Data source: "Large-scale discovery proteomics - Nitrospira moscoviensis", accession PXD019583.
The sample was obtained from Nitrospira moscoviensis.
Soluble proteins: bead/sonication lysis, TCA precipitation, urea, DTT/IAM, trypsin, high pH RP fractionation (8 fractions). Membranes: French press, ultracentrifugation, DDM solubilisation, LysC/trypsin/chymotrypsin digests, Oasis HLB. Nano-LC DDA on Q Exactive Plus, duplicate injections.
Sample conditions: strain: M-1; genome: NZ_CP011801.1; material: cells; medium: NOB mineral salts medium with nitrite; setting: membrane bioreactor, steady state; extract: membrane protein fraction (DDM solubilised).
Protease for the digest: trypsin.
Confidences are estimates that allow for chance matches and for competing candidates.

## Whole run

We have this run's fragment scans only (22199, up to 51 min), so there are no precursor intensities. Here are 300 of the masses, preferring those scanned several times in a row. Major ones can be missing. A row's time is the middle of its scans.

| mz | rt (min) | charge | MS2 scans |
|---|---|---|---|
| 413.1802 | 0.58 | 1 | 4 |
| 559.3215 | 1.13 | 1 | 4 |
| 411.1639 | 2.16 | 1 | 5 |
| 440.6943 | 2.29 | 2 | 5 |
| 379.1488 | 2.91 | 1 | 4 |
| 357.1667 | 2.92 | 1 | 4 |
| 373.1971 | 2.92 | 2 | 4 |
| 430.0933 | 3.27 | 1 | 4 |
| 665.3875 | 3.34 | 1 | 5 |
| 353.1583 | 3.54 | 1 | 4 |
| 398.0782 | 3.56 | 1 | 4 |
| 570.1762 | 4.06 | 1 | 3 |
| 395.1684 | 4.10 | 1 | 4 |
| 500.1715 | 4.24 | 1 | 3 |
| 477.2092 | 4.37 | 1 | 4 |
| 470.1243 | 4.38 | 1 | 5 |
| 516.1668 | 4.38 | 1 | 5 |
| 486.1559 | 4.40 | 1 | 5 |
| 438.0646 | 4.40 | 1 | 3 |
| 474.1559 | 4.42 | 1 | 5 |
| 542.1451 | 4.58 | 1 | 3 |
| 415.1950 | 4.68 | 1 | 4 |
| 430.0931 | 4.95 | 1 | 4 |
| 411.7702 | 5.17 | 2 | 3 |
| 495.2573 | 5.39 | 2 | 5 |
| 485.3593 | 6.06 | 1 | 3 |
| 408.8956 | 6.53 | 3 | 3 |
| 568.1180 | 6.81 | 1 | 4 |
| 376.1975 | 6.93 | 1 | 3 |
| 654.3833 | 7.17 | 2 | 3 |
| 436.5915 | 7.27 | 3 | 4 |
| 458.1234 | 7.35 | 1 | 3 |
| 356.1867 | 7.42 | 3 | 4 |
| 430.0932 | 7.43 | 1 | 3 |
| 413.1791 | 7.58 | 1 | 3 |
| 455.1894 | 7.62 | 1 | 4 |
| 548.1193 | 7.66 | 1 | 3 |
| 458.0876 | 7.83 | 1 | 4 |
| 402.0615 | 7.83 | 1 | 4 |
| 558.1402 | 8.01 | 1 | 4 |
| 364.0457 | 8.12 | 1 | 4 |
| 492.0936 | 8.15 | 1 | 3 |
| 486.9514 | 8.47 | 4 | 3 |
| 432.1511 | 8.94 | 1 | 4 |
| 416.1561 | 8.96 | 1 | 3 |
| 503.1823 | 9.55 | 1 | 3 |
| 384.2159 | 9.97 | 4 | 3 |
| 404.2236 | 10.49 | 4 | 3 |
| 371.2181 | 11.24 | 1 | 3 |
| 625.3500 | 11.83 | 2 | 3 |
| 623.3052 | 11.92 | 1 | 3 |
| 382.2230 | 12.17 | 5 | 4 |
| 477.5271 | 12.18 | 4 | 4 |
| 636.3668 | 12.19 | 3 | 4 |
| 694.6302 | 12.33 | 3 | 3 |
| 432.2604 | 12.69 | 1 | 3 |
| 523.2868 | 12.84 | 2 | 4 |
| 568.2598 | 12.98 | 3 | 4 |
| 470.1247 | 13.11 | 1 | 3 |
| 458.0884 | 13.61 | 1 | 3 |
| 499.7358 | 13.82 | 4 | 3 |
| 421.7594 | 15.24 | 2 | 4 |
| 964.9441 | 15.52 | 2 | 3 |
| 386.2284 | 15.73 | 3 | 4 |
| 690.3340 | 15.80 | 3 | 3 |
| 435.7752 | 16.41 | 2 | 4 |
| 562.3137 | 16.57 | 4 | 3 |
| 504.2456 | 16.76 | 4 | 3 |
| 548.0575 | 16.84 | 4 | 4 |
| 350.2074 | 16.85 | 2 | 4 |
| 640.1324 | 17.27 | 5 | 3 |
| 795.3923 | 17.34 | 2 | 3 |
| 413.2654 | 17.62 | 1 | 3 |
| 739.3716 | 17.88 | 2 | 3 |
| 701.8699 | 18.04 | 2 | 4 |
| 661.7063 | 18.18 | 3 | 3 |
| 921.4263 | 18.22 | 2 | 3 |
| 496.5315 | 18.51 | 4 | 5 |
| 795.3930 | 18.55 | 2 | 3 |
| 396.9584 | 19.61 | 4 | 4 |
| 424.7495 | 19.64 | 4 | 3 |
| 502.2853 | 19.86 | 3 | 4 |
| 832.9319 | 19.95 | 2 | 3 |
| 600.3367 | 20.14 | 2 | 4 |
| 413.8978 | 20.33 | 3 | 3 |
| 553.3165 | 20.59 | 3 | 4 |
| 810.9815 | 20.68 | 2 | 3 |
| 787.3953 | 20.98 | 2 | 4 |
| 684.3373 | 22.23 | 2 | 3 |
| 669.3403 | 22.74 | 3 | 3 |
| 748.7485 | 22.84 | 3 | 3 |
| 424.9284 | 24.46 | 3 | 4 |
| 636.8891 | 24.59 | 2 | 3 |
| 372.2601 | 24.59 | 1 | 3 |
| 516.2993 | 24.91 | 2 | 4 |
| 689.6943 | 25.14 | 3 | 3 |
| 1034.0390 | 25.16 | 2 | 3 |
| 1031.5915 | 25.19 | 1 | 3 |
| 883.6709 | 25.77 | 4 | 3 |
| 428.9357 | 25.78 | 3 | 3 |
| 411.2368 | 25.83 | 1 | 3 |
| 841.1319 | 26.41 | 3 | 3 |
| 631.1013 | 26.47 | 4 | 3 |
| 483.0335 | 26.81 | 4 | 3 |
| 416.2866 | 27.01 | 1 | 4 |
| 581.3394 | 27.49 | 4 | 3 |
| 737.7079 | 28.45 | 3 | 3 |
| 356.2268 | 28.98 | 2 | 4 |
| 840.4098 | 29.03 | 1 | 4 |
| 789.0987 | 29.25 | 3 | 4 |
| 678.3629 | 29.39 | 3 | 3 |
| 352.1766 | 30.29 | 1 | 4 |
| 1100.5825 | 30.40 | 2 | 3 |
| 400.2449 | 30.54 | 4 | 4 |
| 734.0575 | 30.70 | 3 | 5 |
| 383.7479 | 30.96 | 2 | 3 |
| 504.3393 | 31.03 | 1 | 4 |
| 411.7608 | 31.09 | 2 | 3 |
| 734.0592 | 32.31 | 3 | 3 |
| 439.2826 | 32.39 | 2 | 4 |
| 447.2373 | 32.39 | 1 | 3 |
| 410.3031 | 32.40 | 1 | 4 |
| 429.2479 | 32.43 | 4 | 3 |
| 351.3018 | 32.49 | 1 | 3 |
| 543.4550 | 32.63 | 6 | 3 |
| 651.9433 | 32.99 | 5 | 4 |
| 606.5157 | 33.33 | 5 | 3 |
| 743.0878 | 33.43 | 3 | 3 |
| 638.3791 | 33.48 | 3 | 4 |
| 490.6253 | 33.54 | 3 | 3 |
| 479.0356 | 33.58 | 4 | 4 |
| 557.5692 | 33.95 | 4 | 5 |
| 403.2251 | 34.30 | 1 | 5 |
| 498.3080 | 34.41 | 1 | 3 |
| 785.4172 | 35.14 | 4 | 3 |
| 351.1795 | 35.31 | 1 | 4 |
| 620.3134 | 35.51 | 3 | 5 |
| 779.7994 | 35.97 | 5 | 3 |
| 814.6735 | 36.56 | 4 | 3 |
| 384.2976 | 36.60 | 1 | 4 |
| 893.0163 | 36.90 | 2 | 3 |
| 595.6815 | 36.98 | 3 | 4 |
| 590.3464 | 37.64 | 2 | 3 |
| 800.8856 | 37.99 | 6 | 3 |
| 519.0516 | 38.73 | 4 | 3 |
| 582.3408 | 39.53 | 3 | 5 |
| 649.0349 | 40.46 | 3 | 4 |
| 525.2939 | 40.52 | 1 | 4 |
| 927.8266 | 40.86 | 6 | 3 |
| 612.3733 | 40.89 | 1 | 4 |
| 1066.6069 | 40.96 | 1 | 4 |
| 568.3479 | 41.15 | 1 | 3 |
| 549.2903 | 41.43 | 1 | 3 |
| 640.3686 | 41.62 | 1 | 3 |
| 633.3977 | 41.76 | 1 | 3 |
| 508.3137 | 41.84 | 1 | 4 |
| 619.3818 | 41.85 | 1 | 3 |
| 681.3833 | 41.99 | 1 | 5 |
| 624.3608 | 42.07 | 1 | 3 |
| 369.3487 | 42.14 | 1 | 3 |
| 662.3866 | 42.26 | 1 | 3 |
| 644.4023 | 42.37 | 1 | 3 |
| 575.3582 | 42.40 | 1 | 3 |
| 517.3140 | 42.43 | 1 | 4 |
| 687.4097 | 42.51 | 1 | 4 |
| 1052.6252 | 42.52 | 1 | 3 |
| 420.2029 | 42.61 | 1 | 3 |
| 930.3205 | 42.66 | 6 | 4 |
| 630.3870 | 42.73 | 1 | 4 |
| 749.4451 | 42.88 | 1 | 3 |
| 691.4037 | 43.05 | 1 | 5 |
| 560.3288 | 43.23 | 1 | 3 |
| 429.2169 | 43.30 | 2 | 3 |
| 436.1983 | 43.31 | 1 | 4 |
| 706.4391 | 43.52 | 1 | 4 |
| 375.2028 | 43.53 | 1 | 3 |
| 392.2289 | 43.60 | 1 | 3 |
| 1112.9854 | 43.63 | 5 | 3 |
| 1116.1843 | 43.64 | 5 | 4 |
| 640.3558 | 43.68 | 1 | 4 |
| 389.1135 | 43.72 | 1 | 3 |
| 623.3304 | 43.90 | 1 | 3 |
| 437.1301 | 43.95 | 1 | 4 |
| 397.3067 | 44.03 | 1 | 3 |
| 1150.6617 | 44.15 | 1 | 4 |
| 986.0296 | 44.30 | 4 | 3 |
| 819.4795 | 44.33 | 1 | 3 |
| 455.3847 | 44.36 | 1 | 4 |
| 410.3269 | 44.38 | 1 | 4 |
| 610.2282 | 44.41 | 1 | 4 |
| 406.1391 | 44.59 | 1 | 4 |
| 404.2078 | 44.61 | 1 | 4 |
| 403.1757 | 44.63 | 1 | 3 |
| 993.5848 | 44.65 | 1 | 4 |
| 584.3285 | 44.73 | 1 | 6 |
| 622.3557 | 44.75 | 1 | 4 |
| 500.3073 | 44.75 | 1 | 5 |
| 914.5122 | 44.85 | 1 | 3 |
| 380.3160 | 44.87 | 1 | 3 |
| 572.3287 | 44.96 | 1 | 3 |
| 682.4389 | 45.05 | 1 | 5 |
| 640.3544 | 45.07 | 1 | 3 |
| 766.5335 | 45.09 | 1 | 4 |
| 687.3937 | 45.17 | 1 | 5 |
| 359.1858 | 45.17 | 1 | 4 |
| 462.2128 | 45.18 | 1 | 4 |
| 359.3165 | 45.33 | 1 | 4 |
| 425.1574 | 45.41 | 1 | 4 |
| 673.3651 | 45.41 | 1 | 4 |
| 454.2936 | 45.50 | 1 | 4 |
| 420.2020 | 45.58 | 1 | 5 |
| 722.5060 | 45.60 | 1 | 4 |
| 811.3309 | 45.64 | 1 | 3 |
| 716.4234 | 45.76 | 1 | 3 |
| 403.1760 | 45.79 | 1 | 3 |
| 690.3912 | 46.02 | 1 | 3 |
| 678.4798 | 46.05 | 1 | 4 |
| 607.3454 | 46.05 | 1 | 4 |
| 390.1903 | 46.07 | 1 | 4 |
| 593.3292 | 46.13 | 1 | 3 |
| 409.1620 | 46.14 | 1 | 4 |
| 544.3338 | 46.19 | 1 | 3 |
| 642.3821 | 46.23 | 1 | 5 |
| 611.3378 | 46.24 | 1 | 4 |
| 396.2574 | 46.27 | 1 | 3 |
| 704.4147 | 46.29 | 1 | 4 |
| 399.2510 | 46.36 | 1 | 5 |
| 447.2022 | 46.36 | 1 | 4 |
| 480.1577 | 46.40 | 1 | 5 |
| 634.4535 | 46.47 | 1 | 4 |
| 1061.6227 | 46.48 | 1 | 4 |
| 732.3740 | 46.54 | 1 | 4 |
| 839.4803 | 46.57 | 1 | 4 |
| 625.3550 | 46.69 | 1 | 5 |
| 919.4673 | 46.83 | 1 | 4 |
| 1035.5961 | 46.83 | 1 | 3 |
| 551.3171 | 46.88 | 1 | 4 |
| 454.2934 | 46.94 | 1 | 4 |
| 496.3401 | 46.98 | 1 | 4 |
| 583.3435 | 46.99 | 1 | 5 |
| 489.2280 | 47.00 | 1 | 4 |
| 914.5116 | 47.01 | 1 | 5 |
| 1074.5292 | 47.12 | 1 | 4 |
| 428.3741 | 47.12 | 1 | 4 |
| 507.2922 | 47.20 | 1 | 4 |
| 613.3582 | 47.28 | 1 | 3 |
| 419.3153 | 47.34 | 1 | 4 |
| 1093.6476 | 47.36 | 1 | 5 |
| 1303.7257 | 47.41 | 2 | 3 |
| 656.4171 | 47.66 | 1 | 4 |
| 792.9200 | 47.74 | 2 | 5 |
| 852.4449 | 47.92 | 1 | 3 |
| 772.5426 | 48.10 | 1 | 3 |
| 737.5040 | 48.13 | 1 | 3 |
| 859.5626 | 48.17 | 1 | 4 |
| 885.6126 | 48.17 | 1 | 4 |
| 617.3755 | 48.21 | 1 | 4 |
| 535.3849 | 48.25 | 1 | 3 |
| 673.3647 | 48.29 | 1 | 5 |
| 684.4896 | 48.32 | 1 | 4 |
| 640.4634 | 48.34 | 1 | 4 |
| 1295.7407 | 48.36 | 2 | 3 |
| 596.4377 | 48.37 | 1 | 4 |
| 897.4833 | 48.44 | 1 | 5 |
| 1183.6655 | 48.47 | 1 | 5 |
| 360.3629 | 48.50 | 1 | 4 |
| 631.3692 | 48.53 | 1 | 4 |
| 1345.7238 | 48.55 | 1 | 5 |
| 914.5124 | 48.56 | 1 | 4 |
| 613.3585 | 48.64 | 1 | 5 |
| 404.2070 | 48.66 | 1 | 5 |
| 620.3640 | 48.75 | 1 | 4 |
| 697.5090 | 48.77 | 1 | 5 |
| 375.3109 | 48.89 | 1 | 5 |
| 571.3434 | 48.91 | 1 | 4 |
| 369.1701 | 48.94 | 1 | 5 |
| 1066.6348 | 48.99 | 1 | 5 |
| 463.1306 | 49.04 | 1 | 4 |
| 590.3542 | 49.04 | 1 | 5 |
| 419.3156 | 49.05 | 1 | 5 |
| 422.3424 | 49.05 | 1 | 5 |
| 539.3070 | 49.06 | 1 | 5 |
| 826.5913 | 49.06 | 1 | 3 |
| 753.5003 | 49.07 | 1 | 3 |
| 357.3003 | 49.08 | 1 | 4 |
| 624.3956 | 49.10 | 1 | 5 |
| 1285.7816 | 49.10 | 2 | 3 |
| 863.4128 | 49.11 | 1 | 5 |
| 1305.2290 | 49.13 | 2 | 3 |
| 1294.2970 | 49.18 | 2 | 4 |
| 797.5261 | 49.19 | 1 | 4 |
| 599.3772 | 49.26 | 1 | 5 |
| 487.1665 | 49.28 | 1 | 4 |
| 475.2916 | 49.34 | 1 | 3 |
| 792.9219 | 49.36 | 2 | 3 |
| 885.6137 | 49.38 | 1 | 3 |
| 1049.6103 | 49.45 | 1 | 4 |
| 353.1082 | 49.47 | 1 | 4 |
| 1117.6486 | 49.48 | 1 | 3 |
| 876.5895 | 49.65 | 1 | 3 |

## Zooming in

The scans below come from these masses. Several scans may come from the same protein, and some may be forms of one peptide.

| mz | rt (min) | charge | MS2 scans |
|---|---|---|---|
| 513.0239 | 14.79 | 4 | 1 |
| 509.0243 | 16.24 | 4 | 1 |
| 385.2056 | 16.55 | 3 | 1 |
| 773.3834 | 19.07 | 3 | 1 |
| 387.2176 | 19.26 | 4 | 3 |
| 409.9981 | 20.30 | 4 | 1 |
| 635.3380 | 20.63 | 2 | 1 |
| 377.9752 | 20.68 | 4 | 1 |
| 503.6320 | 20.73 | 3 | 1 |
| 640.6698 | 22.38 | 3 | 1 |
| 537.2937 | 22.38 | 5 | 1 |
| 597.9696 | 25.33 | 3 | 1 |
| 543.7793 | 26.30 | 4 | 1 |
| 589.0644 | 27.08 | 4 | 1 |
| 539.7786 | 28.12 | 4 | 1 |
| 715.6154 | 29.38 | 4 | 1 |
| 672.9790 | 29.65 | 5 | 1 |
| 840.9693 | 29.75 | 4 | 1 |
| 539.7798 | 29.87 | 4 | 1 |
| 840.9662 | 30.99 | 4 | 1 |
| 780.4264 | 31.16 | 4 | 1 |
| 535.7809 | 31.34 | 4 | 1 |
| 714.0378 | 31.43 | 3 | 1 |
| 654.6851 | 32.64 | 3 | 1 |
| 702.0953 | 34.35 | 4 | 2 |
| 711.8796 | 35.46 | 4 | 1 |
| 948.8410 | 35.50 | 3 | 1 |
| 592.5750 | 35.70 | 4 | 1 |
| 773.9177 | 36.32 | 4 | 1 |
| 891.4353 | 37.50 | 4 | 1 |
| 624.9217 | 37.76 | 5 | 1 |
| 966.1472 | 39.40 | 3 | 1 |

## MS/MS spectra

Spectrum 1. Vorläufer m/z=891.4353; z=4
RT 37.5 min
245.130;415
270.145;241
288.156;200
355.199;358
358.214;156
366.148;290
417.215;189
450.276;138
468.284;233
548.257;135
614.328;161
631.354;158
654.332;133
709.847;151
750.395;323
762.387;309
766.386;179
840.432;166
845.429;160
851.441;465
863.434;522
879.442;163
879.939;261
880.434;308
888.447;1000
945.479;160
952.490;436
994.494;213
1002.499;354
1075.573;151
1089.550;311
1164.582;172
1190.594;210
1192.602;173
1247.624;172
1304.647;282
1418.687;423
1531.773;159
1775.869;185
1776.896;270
Marked peaks: y(7) 750.395, y(8) 851.441, y(9) 952.490, y(10) 1089.550, y(11) 1190.594, y(12) 1247.624, y(13) 1304.647, y(14) 1418.687, y(14) 2+ 709.847, y(15) 1531.773, y(15) 2+ 766.386, y(17) 1775.869, y(17) 2+ 888.447, y(19) 2+ 1002.499, b(3) 288.156, b(10) 1164.582, y(17)-H2O 2+ 879.442, y(17)-NH3 2+ 879.939, b(3)-H2O 270.145, b(4)-H2O 417.215, b(5)-H2O 548.257, int PF 245.130, int PEK 355.199, int PFL 358.214, int SFM 366.148, int PEKL 468.284, int PEKLYM 762.387, y(17)-NH3 2+ 13C 880.434
Match: TVSFMMPEKLYMTPMPFLNGGTHTTGSGLNFR (good, 90%)
From: Plastocyanin-like domain-containing protein (NITMOv2_3660, A0A0K2GHG0)

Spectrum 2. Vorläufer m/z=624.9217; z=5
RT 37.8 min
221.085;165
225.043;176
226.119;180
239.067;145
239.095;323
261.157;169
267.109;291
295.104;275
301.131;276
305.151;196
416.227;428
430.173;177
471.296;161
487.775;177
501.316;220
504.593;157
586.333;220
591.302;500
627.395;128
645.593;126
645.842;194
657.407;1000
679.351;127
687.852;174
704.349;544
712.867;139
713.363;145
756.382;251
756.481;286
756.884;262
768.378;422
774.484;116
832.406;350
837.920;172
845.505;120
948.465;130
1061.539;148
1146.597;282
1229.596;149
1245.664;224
Marked peaks: y(2) 261.157, y(4) 471.296, y(5) 627.395, y(7) 845.505, y(8) 2+ 487.775, y(10) 1146.597, y(11) 1245.664, y(12) 2+ 687.852, y(13) 2+ 756.382, y(13) 3+ 504.593, y(14) 2+ 837.920, y(12)-NH3 2+ 679.351, int YHE 430.173, y(13) 2+ 13C 756.884
Match: NGTGPDFREFVLIYHEVGDEAFRPLNK (good, 90%)
From: Plastocyanin-like domain-containing protein (NITMOv2_3660, A0A0K2GHG0)

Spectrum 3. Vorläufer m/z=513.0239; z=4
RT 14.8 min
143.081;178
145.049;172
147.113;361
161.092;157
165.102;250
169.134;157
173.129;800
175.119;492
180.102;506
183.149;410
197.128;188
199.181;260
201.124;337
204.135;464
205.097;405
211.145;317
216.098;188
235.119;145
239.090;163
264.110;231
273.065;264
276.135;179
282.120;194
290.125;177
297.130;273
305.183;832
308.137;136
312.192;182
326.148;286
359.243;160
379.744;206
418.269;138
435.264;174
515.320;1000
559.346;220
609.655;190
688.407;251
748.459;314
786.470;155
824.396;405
Marked peaks: y(1) 147.113, y(2) 204.135, y(3) 305.183, y(4) 418.269, y(5) 515.320, b(3) 326.148, y(4)-NH3 2+ 201.124, b(3)-H2O 308.137, a(2) 161.092, int PLT 312.192
Match: STHPGKRHPIM[Oxidation]FEPLTGK (good, 90%)
From: Plastocyanin-like domain-containing protein (NITMOv2_3660, A0A0K2GHG0)

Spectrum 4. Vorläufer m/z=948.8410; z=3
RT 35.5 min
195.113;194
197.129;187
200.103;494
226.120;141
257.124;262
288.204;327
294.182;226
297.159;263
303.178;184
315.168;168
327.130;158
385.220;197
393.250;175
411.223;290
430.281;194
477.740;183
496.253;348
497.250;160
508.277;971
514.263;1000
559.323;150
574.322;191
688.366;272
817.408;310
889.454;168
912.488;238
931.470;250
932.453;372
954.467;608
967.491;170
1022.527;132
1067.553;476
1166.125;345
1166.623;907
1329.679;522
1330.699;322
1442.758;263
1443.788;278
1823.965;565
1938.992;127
Marked peaks: y(2) 288.204, y(4) 430.281, y(5) 559.323, y(6) 688.366, y(7) 817.408, y(8) 954.467, y(8) 2+ 477.740, y(9) 1067.553, y(10) 1166.623, y(11) 1329.679, y(12) 1442.758, y(16) 1823.965, y(16) 2+ 912.488, y(17) 1938.992, y(21) 2+ 1166.125, b(2) 200.103, b(3) 257.124, b(4) 385.220, b(5) 514.263, b(5)-H2O 496.253, b(6)-H2O 2+ 297.159, int PP 195.113, int PV 197.129, int PPV 294.182, int GKE 315.168, int DPN 327.130, int PPVV 393.250, int PVVD 411.223, int PPVVD 508.277
Match: AQGKEPPVVDPNGLIYVLHEEEAAIR (firm, 99%)
From: Plastocyanin-like domain-containing protein (NITMOv2_3660, A0A0K2GHG0)

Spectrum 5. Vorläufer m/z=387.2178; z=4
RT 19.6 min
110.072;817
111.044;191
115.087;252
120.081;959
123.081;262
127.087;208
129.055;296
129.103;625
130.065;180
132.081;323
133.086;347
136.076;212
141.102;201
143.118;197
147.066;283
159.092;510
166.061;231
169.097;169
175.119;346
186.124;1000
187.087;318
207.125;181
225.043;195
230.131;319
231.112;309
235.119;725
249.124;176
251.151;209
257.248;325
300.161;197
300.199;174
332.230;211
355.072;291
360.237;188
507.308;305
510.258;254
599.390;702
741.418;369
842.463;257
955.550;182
Marked peaks: y(1) 175.119, y(3) 360.237, y(4) 507.308, y(6) 741.418, y(7) 842.463, y(8) 955.550, a(2) 143.118, immonium H 110.072, immonium F 120.081, immonium W 159.092
Match: VAWPHLTPHFGKR (firm, 99%)
From: Plastocyanin-like domain-containing protein (NITMOv2_3660, A0A0K2GHG0)

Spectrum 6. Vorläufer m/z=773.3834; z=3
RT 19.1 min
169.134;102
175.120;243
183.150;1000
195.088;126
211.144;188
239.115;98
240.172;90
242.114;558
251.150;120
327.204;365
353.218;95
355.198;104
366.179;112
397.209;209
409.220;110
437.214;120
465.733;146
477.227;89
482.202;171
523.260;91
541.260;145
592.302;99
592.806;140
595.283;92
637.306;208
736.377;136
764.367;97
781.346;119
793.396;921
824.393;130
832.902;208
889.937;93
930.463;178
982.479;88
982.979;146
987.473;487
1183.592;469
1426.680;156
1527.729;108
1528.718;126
Marked peaks: y(1) 175.120, y(3) 409.220, y(4) 523.260, y(5) 637.306, y(6) 736.377, y(7) 793.396, y(7) 2+ 397.209, y(8) 930.463, y(8) 2+ 465.733, y(9) 987.473, y(11) 1183.592, y(11) 2+ 592.302, y(13) 1426.680, y(14) 1527.729, y(14) 2+ 764.367, y(15) 2+ 832.902, y(18) 2+ 982.479, b(3) 242.114, b(4) 355.198, b(6) 541.260, y(15)-NH3 2+ 824.393, b(18)-NH3 2+ 889.937, a(4) 327.204, int PI-CO 183.150, int GH 195.088, int PI 211.144, int HT 239.115, int IH 251.150, int DIH 366.179, int ADIH 437.214, int HTNE 482.202, y(11) 2+ 13C 592.806, y(18) 2+ 13C 982.979
Match: SGPIADIHTNEPVGHGVNNSFR (firm, 99%)
From: Plastocyanin-like domain-containing protein (NITMOv2_3660, A0A0K2GHG0)

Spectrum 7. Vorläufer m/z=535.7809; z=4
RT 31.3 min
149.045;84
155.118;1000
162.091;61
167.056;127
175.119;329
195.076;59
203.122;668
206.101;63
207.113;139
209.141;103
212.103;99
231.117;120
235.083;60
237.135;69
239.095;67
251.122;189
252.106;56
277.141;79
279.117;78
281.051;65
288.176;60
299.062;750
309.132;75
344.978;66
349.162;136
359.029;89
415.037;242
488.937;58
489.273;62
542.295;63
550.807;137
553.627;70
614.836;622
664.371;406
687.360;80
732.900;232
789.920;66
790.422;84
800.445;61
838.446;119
Marked peaks: y(1) 175.119, y(4) 2+ 288.176, y(8) 2+ 550.807, y(10) 2+ 614.836, y(11) 2+ 664.371, y(12) 2+ 732.900, y(12) 3+ 488.937, y(13) 2+ 789.920, y(14) 2+ 838.446, b(2) 231.117, y(5)-NH3 687.360, y(6)-NH3 800.445, y(8)-NH3 2+ 542.295, a(2) 203.122, int HV-CO 209.141, int PN 212.103, int HV 237.135, int MF-CO 251.122, int MF 279.117, int PNH 349.162, y(12) 3+ 13C 489.273, y(13) 2+ 13C 790.422
Match: VMFSPNHVGAPWLEMIRR (firm, 99%)
From: Plastocyanin-like domain-containing protein (NITMOv2_3660, A0A0K2GHG0)

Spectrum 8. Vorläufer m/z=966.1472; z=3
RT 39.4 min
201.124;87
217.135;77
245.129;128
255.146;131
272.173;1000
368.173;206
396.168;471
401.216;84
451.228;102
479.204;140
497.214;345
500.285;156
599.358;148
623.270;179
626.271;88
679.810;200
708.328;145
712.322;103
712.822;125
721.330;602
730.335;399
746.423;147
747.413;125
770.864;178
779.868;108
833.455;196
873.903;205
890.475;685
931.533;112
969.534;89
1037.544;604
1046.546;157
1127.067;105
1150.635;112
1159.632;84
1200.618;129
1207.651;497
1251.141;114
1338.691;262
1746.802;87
Marked peaks: y(2) 272.173, y(3) 401.216, y(4) 500.285, y(5) 599.358, y(6) 746.423, y(7) 833.455, y(8) 890.475, y(9) 1037.544, y(10) 1150.635, y(11) 1207.651, y(12) 1338.691, y(20) 2+ 1127.067, y(21) 2+ 1200.618, y(22) 2+ 1251.141, b(3) 396.168, b(4) 497.214, b(10) 2+ 623.270, b(11) 2+ 679.810, b(12) 2+ 730.335, b(13) 2+ 779.868, b(15) 1746.802, b(15) 2+ 873.903, y(2)-NH3 255.146, b(4)-H2O 479.204, b(5)-H2O 626.271, b(12)-H2O 2+ 721.330, b(13)-H2O 2+ 770.864, a(3) 368.173, int TV 201.124
Match: [Gln->pyro-Glu]-QFHTFSNDRELTVMGLFGSFVVEPR (firm, 99%)
From: Plastocyanin-like domain-containing protein (NITMOv2_3660, A0A0K2GHG0)

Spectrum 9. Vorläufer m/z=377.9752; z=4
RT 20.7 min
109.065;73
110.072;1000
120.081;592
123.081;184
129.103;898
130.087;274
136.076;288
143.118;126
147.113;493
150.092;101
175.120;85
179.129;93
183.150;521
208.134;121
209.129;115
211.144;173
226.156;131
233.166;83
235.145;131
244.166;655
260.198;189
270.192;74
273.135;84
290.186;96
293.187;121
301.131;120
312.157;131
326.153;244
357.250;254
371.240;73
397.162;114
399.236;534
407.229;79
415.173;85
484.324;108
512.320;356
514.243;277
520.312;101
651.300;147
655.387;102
Marked peaks: y(1) 147.113, y(2) 260.198, y(3) 357.250, y(3) 2+ 179.129, b(2) 301.131, b(3) 415.173, b(4) 514.243, b(5) 651.300, b(5) 2+ 326.153, y(1)-H2O 129.103, y(1)-NH3 130.087, b(3)-H2O 397.162, a(2) 273.135, int LP-CO 183.150, int LP 211.144, immonium H 110.072, immonium F 120.081, immonium Y 136.076
Match: HYNVHFIKLPIK (firm, 99%)
From: Plastocyanin-like domain-containing protein (NITMOv2_3660, A0A0K2GHG0)
Probable co-eluting peptide: RIEIVLYPK/3 at m/z 377.57, with y(2) 244.166, b(2) 270.192, b(3) 399.236, y(3) 407.229, b(4) 512.320, y(4) 520.312

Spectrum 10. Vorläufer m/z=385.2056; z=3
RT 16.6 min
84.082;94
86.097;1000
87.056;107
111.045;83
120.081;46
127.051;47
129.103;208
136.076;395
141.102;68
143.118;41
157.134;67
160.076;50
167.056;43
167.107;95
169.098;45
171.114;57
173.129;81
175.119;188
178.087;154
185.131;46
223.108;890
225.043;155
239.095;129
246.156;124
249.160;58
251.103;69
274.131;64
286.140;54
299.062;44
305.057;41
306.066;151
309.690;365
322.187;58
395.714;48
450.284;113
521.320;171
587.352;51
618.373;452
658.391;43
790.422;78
Marked peaks: y(1) 175.119, y(2) 322.187, y(3) 450.284, y(4) 521.320, y(5) 618.373, y(5) 2+ 309.690, y(7) 790.422, y(7) 2+ 395.714, b(2) 251.103, a(2) 223.108, int PA-CO 141.102, int IG-CO 143.118, int PA 169.098, int IG 171.114, int IGD 286.140, immonium K-NH3 84.082, immonium L/I 86.097, immonium F 120.081, immonium Y 136.076
Match: SYIGDPAKFR (fair, 75%) / SYLGDPAKFR (speculative, 20%)
From: Plastocyanin-like domain-containing protein (NITMOv2_3660, A0A0K2GHG0)

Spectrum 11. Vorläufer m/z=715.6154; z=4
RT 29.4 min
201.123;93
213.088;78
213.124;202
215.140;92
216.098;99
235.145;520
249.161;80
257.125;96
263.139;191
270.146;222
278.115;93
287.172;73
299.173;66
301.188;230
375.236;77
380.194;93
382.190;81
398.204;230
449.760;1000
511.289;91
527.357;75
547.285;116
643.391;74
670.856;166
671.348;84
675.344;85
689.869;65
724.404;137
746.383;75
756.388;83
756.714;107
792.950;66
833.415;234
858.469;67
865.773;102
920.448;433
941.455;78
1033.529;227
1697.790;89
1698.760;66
Marked peaks: y(7) 2+ 449.760, y(11) 2+ 670.856, y(19) 3+ 756.388, y(22) 3+ 865.773, b(2) 263.139, y(9)-NH3 2+ 547.285, a(2) 235.145, int PDLREL 724.404
Match: VYNTIQQGDLRNDVMPDLRELPDR at M+2 (tentative, 45%)
From: Plastocyanin-like domain-containing protein (NITMOv2_3660, A0A0K2GHG0), if the peptide is right

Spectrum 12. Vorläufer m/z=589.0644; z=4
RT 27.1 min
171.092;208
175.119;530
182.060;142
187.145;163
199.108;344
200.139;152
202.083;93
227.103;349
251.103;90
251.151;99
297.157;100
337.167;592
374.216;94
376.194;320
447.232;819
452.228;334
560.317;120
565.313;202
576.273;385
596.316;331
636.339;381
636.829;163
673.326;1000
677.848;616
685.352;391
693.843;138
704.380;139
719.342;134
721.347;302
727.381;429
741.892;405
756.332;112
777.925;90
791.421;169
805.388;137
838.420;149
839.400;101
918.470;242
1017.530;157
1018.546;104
Marked peaks: y(1) 175.119, y(4) 376.194, y(5) 447.232, y(6) 576.273, y(7) 673.326, y(7) 2+ 337.167, b(2) 202.083, b(4) 452.228, b(5) 565.313, b(12) 2+ 685.352, b(13) 2+ 741.892, b(14) 2+ 791.421, b(17) 3+ 636.339, b(3)-H2O 297.157, b(9)-NH3 918.470, int PE-CO 199.108, int PE 227.103, int IH 251.151
Match: NSIHIGIAERYDLVVPEAGGSR (firm, 98%)
From: Plastocyanin-like domain-containing protein (NITMOv2_3660, A0A0K2GHG0)

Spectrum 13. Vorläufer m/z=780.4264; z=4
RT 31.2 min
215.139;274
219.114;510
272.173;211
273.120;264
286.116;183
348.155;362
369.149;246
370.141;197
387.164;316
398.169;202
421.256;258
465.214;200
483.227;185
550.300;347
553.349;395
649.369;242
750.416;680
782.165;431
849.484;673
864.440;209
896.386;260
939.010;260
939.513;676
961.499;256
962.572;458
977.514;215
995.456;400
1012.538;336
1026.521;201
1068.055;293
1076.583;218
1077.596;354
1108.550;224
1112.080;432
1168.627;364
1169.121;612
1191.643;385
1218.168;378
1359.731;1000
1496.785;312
Marked peaks: y(3) 421.256, y(4) 550.300, y(5) 649.369, y(6) 750.416, y(7) 849.484, y(8) 962.572, y(9) 1077.596, y(10) 1191.643, y(12) 1359.731, y(13) 1496.785, y(18) 2+ 1012.538, y(20) 2+ 1112.080, y(21) 2+ 1168.627, y(22) 2+ 1218.168, y(19)-NH3 2+ 1068.055, int TI 215.139, int GNT 273.120, int NGN 286.116, int NGNT 387.164, int PAND 398.169, y(21) 2+ 13C 1169.121
Match: AINGNTIVLAQGLKNDHPANDIVTVEFVR (firm, 99%)
From: Plastocyanin-like domain-containing protein (NITMOv2_3660, A0A0K2GHG0)

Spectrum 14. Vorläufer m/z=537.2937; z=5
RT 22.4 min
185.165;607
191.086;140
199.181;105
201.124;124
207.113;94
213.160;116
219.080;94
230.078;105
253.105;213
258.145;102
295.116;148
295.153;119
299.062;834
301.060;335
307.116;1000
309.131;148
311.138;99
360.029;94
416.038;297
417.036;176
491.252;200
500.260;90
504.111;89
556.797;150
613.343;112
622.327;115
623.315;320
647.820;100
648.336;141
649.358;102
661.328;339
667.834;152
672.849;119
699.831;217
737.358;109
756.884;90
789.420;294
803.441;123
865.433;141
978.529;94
Marked peaks: y(6) 661.328, y(7) 789.420, y(12) 2+ 623.315, y(13) 2+ 672.849, b(9) 2+ 500.260, b(10) 2+ 556.797, b(11) 2+ 613.343, b(9)-H2O 2+ 491.252, int VGT 258.145
Match: NAKQYHVGTLILVGADNVKGNEVSR (good, 90%)
From: Plastocyanin-like domain-containing protein (NITMOv2_3660, A0A0K2GHG0)

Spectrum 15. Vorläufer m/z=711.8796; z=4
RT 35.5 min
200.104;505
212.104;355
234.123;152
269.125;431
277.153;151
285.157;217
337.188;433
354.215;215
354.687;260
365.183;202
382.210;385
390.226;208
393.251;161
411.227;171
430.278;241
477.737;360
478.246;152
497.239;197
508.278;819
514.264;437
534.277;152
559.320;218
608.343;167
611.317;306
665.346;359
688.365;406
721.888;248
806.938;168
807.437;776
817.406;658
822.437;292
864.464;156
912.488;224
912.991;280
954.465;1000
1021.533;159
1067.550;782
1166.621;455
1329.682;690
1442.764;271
Same neutral mass as scan 4, in a different charge state and at about the same time. Shared peaks include scan 4's y(7), y(8), y(8) 2+, y(9), y(10), y(11), y(12) and y(16) 2+.
Marked peaks: y(4) 430.278, y(5) 559.320, y(6) 688.365, y(7) 817.406, y(8) 954.465, y(8) 2+ 477.737, y(9) 1067.550, y(9) 2+ 534.277, y(10) 1166.621, y(11) 1329.682, y(11) 2+ 665.346, y(12) 1442.764, y(12) 2+ 721.888, y(14) 2+ 806.938, y(16) 2+ 912.488, b(2) 200.104, b(5) 514.264, b(6) 611.317, b(7) 2+ 354.687, b(8) 807.437, b(10) 1021.533, b(5)-NH3 497.239, int PN 212.104, int PNG 269.125, int IY 277.153, int NGL 285.157, int PNGL 382.210, int PPVV 393.251, int PVVD 411.227, int PPVVD 508.278, y(16) 2+ 13C 912.991
Match: AQGKEPPVVDPNGLIYVLHEEEAAIR (firm, 99%)
From: Plastocyanin-like domain-containing protein (NITMOv2_3660, A0A0K2GHG0)

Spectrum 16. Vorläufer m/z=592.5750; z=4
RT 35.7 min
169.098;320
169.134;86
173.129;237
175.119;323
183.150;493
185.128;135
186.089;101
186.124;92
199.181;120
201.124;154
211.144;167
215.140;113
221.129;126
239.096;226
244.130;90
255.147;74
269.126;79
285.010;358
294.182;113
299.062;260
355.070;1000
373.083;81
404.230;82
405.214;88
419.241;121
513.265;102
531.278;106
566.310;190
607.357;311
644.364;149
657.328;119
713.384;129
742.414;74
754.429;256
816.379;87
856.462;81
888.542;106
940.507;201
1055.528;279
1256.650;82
Marked peaks: y(2) 294.182, y(5) 607.357, y(6) 754.429, y(7) 940.507, y(8) 1055.528, b(2) 169.098, b(14) 2+ 713.384, y(3)-H2O 404.230, y(3)-NH3 405.214
Match: APISSDKLIGQTVDWFGKQFK at M+2 (good, 90%)
From: Plastocyanin-like domain-containing protein (NITMOv2_3660, A0A0K2GHG0)

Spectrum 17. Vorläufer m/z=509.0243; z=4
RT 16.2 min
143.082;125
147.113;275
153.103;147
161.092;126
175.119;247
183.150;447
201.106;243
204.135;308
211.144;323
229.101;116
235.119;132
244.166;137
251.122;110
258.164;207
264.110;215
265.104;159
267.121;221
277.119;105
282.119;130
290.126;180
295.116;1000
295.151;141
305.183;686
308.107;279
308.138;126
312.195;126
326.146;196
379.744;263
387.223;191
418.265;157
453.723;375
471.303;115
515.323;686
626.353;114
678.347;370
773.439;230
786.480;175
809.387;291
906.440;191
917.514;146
Against scan 3, the neutral mass is about 16.00 Da lighter. Recurring here: scan 3's b(3), y(1), y(2), y(3), y(4) and y(5).
Marked peaks: y(1) 147.113, y(2) 204.135, y(3) 305.183, y(4) 418.265, y(5) 515.323, y(5) 2+ 258.164, b(3) 326.146, y(6)-H2O 626.353, b(3)-H2O 308.138, a(2) 161.092, int PLT 312.195
Match: STHPGKRHPIMFEPLTGK (good, 90%)
From: Plastocyanin-like domain-containing protein (NITMOv2_3660, A0A0K2GHG0)

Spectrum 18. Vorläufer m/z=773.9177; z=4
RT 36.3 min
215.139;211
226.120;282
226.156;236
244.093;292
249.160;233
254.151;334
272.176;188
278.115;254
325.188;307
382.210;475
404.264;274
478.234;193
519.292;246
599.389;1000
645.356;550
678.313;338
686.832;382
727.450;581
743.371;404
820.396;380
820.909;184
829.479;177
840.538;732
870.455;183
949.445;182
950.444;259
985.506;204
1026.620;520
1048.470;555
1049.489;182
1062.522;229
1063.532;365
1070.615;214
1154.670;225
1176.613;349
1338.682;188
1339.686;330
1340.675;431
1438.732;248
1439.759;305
Marked peaks: y(5) 599.389, y(6) 727.450, y(7) 840.538, y(8) 1026.620, y(9) 1154.670, b(9) 1048.470, b(13) 2+ 686.832, b(14) 2+ 743.371, b(13)-NH3 2+ 678.313, int PGA 226.120, int PGV 254.151, int PGAV 325.188, int PGVQ 382.210
Match: EARDKEGFDPGAVIPGVQAQWIQPLTIR at M+1 (good, 90%)
From: Plastocyanin-like domain-containing protein (NITMOv2_3660, A0A0K2GHG0)

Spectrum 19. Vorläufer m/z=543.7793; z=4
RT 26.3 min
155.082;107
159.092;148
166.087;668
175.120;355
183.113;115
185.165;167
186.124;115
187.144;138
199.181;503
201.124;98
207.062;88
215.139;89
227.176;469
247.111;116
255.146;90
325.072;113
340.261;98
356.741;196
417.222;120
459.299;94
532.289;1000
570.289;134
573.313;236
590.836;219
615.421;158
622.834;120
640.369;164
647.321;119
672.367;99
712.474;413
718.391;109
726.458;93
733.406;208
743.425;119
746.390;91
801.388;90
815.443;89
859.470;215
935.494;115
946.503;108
Marked peaks: y(1) 175.120, y(10) 2+ 622.834, y(11) 2+ 672.367, y(13) 3+ 532.289, b(2) 247.111, y(10)-CH4SO 2+ 590.836, y(11)-CH4SO 2+ 640.369, b(2)-CH4SO 183.113, immonium W 159.092
Match: VM[Oxidation]FSPNHVGAPWLEM[Oxidation]IRR (good, 90%)
From: Plastocyanin-like domain-containing protein (NITMOv2_3660, A0A0K2GHG0)

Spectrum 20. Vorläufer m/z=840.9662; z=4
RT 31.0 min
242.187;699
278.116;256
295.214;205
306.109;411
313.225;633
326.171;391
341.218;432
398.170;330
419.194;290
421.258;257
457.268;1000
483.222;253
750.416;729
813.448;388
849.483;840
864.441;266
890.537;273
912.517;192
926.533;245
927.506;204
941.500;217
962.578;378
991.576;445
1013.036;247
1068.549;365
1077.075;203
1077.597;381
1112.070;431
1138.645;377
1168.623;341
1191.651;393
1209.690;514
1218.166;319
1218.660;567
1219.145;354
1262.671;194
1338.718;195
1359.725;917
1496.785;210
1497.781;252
Compared with scan 13, this peptide measures about 242.16 Da heavier. The peaks in common include scan 13's y(8), y(9), y(10), y(12), y(13), y(20) 2+, y(21) 2+ and y(22) 2+.
Marked peaks: y(3) 421.258, y(6) 750.416, y(7) 849.483, y(8) 962.578, y(9) 1077.597, y(10) 1191.651, y(11) 1262.671, y(12) 1359.725, y(13) 1496.785, y(20) 2+ 1112.070, y(21) 2+ 1168.623, y(22) 2+ 1218.166, b(2) 242.187, b(3) 313.225, b(8) 813.448, b(9) 926.533, b(3)-H2O 295.214, b(21)-NH3 2+ 1077.075, int PAND 398.170, y(22) 2+ 13C 1218.660, y(13) 13C 1497.781
Match: IKAIN[Deamidated]GNTIVLAQGLKNDHPANDIVTVEFVR (fair, 80%) / IKAINGN[Deamidated]TIVLAQGLKNDHPANDIVTVEFVR (speculative, 15%)
From: Plastocyanin-like domain-containing protein (NITMOv2_3660, A0A0K2GHG0)

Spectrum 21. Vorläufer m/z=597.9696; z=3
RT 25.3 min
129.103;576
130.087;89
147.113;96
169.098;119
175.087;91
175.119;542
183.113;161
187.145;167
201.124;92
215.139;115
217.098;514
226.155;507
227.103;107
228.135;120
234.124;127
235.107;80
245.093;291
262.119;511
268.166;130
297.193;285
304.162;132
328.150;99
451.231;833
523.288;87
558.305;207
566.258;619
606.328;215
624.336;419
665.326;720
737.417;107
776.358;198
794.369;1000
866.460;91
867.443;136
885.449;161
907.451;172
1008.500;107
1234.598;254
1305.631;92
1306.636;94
Marked peaks: y(1) 175.119, y(2) 304.162, y(3) 451.231, y(4) 566.258, y(5) 665.326, y(6) 794.369, y(7) 907.451, y(8) 1008.500, y(10) 1234.598, y(11) 1305.631, b(2) 262.119, b(5) 558.305, b(8) 885.449, y(6)-H2O 776.358, b(2)-NH3 245.093, b(8)-H2O 867.443, a(2) 234.124, int AP 169.098, int TI-CO 187.145, int TI 215.139, int PK 226.155, int PE 227.103, int PKA 297.193, int PET 328.150, int PKAPE 523.288, int PKAPET 624.336, y(11) 13C 1306.636
Match: FNPKAPETIEVDFER (firm, 99%)
From: Plastocyanin-like domain-containing protein (NITMOv2_3660, A0A0K2GHG0)

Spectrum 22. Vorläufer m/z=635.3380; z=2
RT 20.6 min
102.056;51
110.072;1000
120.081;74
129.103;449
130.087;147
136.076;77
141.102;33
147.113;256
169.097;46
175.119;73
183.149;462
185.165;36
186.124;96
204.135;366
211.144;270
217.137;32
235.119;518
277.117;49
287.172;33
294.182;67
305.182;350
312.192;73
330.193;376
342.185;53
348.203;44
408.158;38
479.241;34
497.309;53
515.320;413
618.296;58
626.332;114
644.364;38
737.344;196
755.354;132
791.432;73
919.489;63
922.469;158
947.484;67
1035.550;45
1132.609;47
Compared with scan 17, this peptide measures about 763.41 Da lighter. Recurring here: scan 17's y(1), y(2), y(3) and y(5).
Marked peaks: y(1) 147.113, y(2) 204.135, y(3) 305.182, y(5) 515.320, y(6) 644.364, y(7) 791.432, y(8) 922.469, y(9) 1035.550, y(10) 1132.609, b(2) 235.119, b(3) 348.203, b(4) 479.241, b(6) 755.354, y(1)-H2O 129.103, y(1)-NH3 130.087, y(2)-H2O 186.124, y(3)-H2O 287.172, y(5)-H2O 497.309, b(3)-H2O 330.193, b(6)-H2O 737.344, b(8)-H2O 947.484, prec-H2O 2+ 626.332, int PI-CO 183.149, int PI 211.144, int FE 277.117, int PLT-H2O 294.182, int PLT 312.192, int PIM 342.185, int MFE 408.158, int PIMFE 618.296, immonium E 102.056, immonium H 110.072, immonium F 120.081
Match: HPIMFEPLTGK (firm, 99%)
From: Plastocyanin-like domain-containing protein (NITMOv2_3660, A0A0K2GHG0)

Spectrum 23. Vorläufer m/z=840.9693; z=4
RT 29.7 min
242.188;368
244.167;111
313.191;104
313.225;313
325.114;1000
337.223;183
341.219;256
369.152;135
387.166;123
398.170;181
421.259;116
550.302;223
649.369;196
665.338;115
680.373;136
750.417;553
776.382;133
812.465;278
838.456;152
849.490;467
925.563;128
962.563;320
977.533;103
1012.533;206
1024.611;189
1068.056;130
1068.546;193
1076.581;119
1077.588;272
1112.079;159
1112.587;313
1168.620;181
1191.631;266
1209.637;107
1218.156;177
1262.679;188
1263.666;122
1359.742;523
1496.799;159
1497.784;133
Marked peaks: y(3) 421.259, y(4) 550.302, y(5) 649.369, y(6) 750.417, y(7) 849.490, y(8) 962.563, y(9) 1077.588, y(10) 1191.631, y(11) 1262.679, y(12) 1359.742, y(12) 2+ 680.373, y(13) 1496.799, y(18) 2+ 1012.533, y(19) 2+ 1076.581, y(20) 2+ 1112.079, y(21) 2+ 1168.620, y(22) 2+ 1218.156, b(2) 242.188, b(3) 313.225, b(8) 812.465, b(9) 925.563, b(10) 1024.611, y(19)-NH3 2+ 1068.056, y(22)-NH3 2+ 1209.637, int NGNT 387.166, int PAND 398.170, y(20) 2+ 13C 1112.587
Match: IKAINGNTIVLAQGLKNDHPANDIVTVEFVR at M+1 (firm, 99%)
From: Plastocyanin-like domain-containing protein (NITMOv2_3660, A0A0K2GHG0)

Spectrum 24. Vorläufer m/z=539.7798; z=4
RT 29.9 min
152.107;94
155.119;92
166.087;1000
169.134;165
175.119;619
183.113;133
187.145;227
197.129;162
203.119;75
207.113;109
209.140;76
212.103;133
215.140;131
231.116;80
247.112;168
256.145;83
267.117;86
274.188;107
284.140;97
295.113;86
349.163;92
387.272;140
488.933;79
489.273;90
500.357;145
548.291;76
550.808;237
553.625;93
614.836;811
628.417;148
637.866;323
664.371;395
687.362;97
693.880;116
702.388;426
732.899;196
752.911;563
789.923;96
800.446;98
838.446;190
Relative to scan 19, the neutral mass is about 16.00 Da lighter. Shared peaks include that scan's b(2) and y(1). Moved by the same mass, divided by the ion's charge: that scan's y(10) 2+ to 614.836, y(11) 2+ to 664.371.
Marked peaks: y(1) 175.119, y(8) 2+ 550.808, y(10) 2+ 614.836, y(11) 2+ 664.371, y(12) 2+ 732.899, y(12) 3+ 488.933, y(13) 2+ 789.923, y(14) 2+ 838.446, b(2) 247.112, y(5)-NH3 687.362, y(6)-NH3 800.446, b(2)-CH4SO 183.113, int PNH 349.163
Match: VM[Oxidation]FSPNHVGAPWLEMIRR (good, 90%)
From: Plastocyanin-like domain-containing protein (NITMOv2_3660, A0A0K2GHG0)

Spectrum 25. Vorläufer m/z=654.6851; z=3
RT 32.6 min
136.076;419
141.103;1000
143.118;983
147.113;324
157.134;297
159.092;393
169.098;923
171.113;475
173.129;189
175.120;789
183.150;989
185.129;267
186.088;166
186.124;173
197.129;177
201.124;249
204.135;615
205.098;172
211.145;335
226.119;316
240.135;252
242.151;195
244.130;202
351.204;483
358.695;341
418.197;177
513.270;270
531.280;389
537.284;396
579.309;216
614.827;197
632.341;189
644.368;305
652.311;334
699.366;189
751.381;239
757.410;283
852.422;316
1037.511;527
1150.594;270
Marked peaks: y(1) 147.113, y(2) 204.135, y(3) 351.204, y(4) 537.284, y(5) 652.311, y(6) 751.381, y(7) 852.422, y(9) 1037.511, y(10) 1150.594, y(11) 2+ 632.341, b(2) 169.098, b(7) 699.366, y(2)-H2O 186.124, a(2) 141.103, int IG-CO 143.118, int IG 171.113, int IS-CO 173.129, int PI-CO 183.150, int GQ 186.088, int IS 201.124, int FG 205.098, int PI 211.145, int DK 244.130, int SSDK 418.197, immonium W 159.092
Match: APISSDKLIGQTVDWFGK (firm, 99%)
From: Plastocyanin-like domain-containing protein (NITMOv2_3660, A0A0K2GHG0)

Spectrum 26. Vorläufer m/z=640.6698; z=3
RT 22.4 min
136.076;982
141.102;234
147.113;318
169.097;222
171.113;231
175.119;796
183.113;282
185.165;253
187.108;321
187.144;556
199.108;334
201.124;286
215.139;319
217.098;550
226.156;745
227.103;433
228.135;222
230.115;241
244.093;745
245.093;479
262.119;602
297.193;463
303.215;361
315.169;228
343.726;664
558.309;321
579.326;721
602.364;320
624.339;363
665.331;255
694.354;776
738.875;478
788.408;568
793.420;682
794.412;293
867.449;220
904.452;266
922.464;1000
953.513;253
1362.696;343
Compared with scan 21, this peptide measures about 128.10 Da heavier. The peaks in common include scan 21's b(2) and b(5). Moved by the same mass: that scan's y(1) to 303.215 (y(2) here), y(3) to 579.326 (y(4) here), y(4) to 694.354 (y(5) here), y(5) to 793.420 (y(6) here), y(6) to 922.464 (y(7) here).
Marked peaks: y(1) 147.113, y(2) 303.215, y(4) 579.326, y(5) 694.354, y(6) 793.420, y(7) 922.464, y(11) 1362.696, b(2) 262.119, b(5) 558.309, y(7)-H2O 904.452, b(2)-NH3 245.093, b(8)-H2O 867.449, int PKA 297.193, int PKAPET 624.339
Match: FNPKAPETIEVDFERK (firm, 99%)
From: Plastocyanin-like domain-containing protein (NITMOv2_3660, A0A0K2GHG0)

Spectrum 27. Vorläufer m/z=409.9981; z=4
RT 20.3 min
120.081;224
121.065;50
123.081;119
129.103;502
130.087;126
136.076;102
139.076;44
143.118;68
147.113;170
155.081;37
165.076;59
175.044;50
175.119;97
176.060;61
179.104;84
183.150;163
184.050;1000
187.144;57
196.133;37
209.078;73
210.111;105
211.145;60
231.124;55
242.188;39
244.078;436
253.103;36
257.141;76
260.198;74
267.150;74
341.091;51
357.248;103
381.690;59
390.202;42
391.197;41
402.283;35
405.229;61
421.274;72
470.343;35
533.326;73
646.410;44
Against scan 9, the neutral mass is about 128.09 Da heavier. Recurring here: that scan's y(1), y(2) and y(3). Moved by the same mass, divided by the ion's charge: scan 9's b(5) 2+ to 390.202 (b(6) 2+ here).
Marked peaks: y(1) 147.113, y(2) 260.198, y(3) 357.248, b(6) 2+ 390.202, y(1)-H2O 129.103, y(1)-NH3 130.087, y(2)-H2O 242.188, b(6)-NH3 2+ 381.690, immonium F 120.081, immonium Y 136.076
Match: KHYNVHFIKLPIK (good, 90%)
From: Plastocyanin-like domain-containing protein (NITMOv2_3660, A0A0K2GHG0)

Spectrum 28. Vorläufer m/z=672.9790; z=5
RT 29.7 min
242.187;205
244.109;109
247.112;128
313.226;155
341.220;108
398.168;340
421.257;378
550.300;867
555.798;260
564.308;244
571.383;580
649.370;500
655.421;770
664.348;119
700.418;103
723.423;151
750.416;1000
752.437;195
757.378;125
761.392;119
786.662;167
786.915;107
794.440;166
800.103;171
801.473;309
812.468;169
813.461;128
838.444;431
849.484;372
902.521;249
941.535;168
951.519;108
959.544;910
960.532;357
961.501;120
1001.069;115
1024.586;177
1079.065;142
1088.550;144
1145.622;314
Marked peaks: y(3) 421.257, y(4) 550.300, y(5) 649.370, y(6) 750.416, y(7) 849.484, b(2) 242.187, b(3) 313.226, b(8) 812.468, b(19) 2+ 1001.069, b(23) 3+ 800.103, int PAND 398.168
Match: IKAINGNTIVLAQGLKNDHPANDIVTVEFVR at M+1 (good, 85%)
From: Plastocyanin-like domain-containing protein (NITMOv2_3660, A0A0K2GHG0)

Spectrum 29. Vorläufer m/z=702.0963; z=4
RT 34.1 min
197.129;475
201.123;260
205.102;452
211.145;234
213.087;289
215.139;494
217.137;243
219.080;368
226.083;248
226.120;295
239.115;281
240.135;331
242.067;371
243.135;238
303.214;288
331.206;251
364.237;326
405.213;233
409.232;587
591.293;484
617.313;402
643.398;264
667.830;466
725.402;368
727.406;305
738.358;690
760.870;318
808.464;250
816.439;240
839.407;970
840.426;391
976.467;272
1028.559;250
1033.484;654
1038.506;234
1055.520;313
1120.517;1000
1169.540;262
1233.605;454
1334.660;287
Marked peaks: y(3) 405.213, y(4) 591.293, y(5) 738.358, y(6) 839.407, y(7) 976.467, y(8) 1033.484, y(9) 1120.517, y(10) 1233.605, y(10) 2+ 617.313, y(11) 1334.660, y(11) 2+ 667.830, y(12) 2+ 760.870, b(3) 364.237, b(6) 725.402, b(9) 1055.520, b(9)-NH3 1038.506, b(10)-NH3 1169.540, int TL-H2O 197.129, int LS 201.123, int TL 215.139, int SM 219.080, int HT 239.115
Match: LLHTLM[Oxidation]NESMVWTLSGHTFWTER (firm, 98%)
From: Plastocyanin-like domain-containing protein (NITMOv2_3660, A0A0K2GHG0)

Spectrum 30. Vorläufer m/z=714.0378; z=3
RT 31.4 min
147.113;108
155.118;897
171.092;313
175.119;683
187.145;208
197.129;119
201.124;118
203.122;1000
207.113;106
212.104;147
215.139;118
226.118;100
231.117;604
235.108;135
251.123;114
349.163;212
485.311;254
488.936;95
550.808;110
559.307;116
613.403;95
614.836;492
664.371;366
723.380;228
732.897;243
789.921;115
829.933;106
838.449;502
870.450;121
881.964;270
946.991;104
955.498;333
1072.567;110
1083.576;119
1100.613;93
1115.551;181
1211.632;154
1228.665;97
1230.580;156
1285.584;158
The same neutral mass as scan 7, at another charge and at about the same time. The peaks in common include scan 7's b(2), y(1), y(8) 2+, y(10) 2+, y(11) 2+, y(12) 2+, y(13) 2+ and y(14) 2+.
Marked peaks: y(1) 175.119, y(8) 1100.613, y(8) 2+ 550.808, y(10) 1228.665, y(10) 2+ 614.836, y(11) 2+ 664.371, y(12) 2+ 732.897, y(13) 2+ 789.921, y(14) 2+ 838.449, y(15) 2+ 881.964, y(16) 2+ 955.498, b(2) 231.117, y(8)-NH3 1083.576, y(10)-NH3 1211.632, y(14)-NH3 2+ 829.933, y(16)-NH3 2+ 946.991, a(2) 203.122, int FS-CO 207.113, int PN 212.104, int GAP 226.118, int FS 235.108, int PNH 349.163
Match: VMFSPNHVGAPWLEMIRR (firm, 99%)
From: Plastocyanin-like domain-containing protein (NITMOv2_3660, A0A0K2GHG0)

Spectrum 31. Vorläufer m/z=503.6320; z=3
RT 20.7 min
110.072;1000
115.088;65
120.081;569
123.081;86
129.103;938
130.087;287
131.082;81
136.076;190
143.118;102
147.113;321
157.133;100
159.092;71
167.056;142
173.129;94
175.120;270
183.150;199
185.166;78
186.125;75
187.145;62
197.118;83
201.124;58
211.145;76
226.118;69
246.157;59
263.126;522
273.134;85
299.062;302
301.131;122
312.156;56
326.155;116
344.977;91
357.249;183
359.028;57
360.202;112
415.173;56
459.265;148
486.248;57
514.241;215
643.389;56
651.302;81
Same neutral mass as scan 9, at another charge and at about the same time. Recurring here: that scan's b(2), b(3), b(4), b(5), b(5) 2+, y(1) and y(3).
Marked peaks: y(1) 147.113, y(3) 357.249, b(2) 301.131, b(3) 415.173, b(4) 514.241, b(5) 651.302, b(5) 2+ 326.155, y(1)-H2O 129.103, y(1)-NH3 130.087, a(2) 273.134, a(4) 486.248, int LP-CO 183.150, int LP 211.145, immonium H 110.072, immonium F 120.081, immonium Y 136.076
Match: HYNVHFIKLPIK (firm, 99%)
From: Plastocyanin-like domain-containing protein (NITMOv2_3660, A0A0K2GHG0)

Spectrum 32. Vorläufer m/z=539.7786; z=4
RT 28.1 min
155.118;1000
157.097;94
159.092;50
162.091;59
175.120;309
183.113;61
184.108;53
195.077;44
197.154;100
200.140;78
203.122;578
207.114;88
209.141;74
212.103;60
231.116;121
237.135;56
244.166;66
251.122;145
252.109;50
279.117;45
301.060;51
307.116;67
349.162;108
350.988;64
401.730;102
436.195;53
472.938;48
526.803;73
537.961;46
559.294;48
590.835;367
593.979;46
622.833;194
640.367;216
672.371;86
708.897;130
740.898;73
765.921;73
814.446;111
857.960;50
Relative to scan 19, this peptide measures about 16.00 Da lighter. The peaks in common include scan 19's y(1), y(10) 2+ and y(11) 2+.
Marked peaks: y(1) 175.120, y(10) 2+ 622.833, y(11) 2+ 672.371, y(12) 2+ 740.898, b(2) 231.116, y(10)-CH4SO 2+ 590.835, y(11)-CH4SO 2+ 640.367, y(12)-CH4SO 2+ 708.897, a(2) 203.122, int PNH 349.162, int SPNH 436.195, immonium W 159.092
Match: VMFSPNHVGAPWLEM[Oxidation]IRR (good, 90%)
From: Plastocyanin-like domain-containing protein (NITMOv2_3660, A0A0K2GHG0)

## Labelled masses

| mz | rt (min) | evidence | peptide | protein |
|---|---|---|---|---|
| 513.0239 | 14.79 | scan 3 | STHPGKRHPIM[Oxidation]FEPLTGK | Plastocyanin-like domain-containing protein (A0A0K2GHG0) |
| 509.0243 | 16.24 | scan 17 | STHPGKRHPIMFEPLTGK | Plastocyanin-like domain-containing protein (A0A0K2GHG0) |
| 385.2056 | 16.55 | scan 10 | SYIGDPAKFR (I or L uncertain) | Plastocyanin-like domain-containing protein (A0A0K2GHG0) |
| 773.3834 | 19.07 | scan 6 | SGPIADIHTNEPVGHGVNNSFR | Plastocyanin-like domain-containing protein (A0A0K2GHG0) |
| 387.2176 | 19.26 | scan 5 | VAWPHLTPHFGKR | Plastocyanin-like domain-containing protein (A0A0K2GHG0) |
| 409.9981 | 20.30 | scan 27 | KHYNVHFIKLPIK | Plastocyanin-like domain-containing protein (A0A0K2GHG0) |
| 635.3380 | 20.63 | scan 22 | HPIMFEPLTGK | Plastocyanin-like domain-containing protein (A0A0K2GHG0) |
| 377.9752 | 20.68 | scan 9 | HYNVHFIKLPIK | Plastocyanin-like domain-containing protein (A0A0K2GHG0) |
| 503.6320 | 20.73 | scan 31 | HYNVHFIKLPIK | Plastocyanin-like domain-containing protein (A0A0K2GHG0) |
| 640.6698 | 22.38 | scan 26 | FNPKAPETIEVDFERK | Plastocyanin-like domain-containing protein (A0A0K2GHG0) |
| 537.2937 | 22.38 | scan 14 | NAKQYHVGTLILVGADNVKGNEVSR | Plastocyanin-like domain-containing protein (A0A0K2GHG0) |
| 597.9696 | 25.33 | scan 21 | FNPKAPETIEVDFER | Plastocyanin-like domain-containing protein (A0A0K2GHG0) |
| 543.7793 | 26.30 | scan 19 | VM[Oxidation]FSPNHVGAPWLEM[Oxidation]IRR | Plastocyanin-like domain-containing protein (A0A0K2GHG0) |
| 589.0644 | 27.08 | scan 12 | NSIHIGIAERYDLVVPEAGGSR | Plastocyanin-like domain-containing protein (A0A0K2GHG0) |
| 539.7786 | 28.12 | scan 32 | VMFSPNHVGAPWLEM[Oxidation]IRR | Plastocyanin-like domain-containing protein (A0A0K2GHG0) |
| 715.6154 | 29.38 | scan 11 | VYNTIQQGDLRNDVMPDLRELPDR at M+2 (only a guess) | Plastocyanin-like domain-containing protein (A0A0K2GHG0), if the peptide is right |
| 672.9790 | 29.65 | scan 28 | IKAINGNTIVLAQGLKNDHPANDIVTVEFVR at M+1 | Plastocyanin-like domain-containing protein (A0A0K2GHG0) |
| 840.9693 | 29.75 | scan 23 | IKAINGNTIVLAQGLKNDHPANDIVTVEFVR at M+1 | Plastocyanin-like domain-containing protein (A0A0K2GHG0) |
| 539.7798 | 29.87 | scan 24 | VM[Oxidation]FSPNHVGAPWLEMIRR | Plastocyanin-like domain-containing protein (A0A0K2GHG0) |
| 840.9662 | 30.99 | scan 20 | IKAIN[Deamidated]GNTIVLAQGLKNDHPANDIVTVEFVR (site uncertain) | Plastocyanin-like domain-containing protein (A0A0K2GHG0) |
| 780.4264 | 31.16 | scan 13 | AINGNTIVLAQGLKNDHPANDIVTVEFVR | Plastocyanin-like domain-containing protein (A0A0K2GHG0) |
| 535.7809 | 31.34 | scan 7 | VMFSPNHVGAPWLEMIRR | Plastocyanin-like domain-containing protein (A0A0K2GHG0) |
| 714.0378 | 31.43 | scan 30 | VMFSPNHVGAPWLEMIRR | Plastocyanin-like domain-containing protein (A0A0K2GHG0) |
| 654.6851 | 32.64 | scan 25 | APISSDKLIGQTVDWFGK | Plastocyanin-like domain-containing protein (A0A0K2GHG0) |
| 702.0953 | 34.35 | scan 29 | LLHTLM[Oxidation]NESMVWTLSGHTFWTER | Plastocyanin-like domain-containing protein (A0A0K2GHG0) |
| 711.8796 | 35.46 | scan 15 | AQGKEPPVVDPNGLIYVLHEEEAAIR | Plastocyanin-like domain-containing protein (A0A0K2GHG0) |
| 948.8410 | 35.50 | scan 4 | AQGKEPPVVDPNGLIYVLHEEEAAIR | Plastocyanin-like domain-containing protein (A0A0K2GHG0) |
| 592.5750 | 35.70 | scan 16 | APISSDKLIGQTVDWFGKQFK at M+2 | Plastocyanin-like domain-containing protein (A0A0K2GHG0) |
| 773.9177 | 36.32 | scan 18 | EARDKEGFDPGAVIPGVQAQWIQPLTIR at M+1 | Plastocyanin-like domain-containing protein (A0A0K2GHG0) |
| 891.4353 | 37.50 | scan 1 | TVSFMMPEKLYMTPMPFLNGGTHTTGSGLNFR | Plastocyanin-like domain-containing protein (A0A0K2GHG0) |
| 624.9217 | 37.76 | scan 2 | NGTGPDFREFVLIYHEVGDEAFRPLNK | Plastocyanin-like domain-containing protein (A0A0K2GHG0) |
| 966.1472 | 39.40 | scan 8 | [Gln->pyro-Glu]-QFHTFSNDRELTVMGLFGSFVVEPR | Plastocyanin-like domain-containing protein (A0A0K2GHG0) |

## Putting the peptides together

- Scans 1, 2, 3, 4, 5, 6, 7, 8, 9, 10, 12, 13, 14, 15, 16, 17, 18, 19, 20, 21, 22, 23, 24, 25, 26, 27, 28, 29, 30, 31 and 32: 22 peptides of Plastocyanin-like domain-containing protein (NITMOv2_3660, A0A0K2GHG0). These scans cover residues 182-209, 279-303, 329-355, 420-429, 561-581, 655-703, 732-744, 748-773, 877-932, 984-1005, 1041-1072, 1115-1137, 1146-1167 and 1242-1257 of its 1614 residues. Scan 11 may belong here too.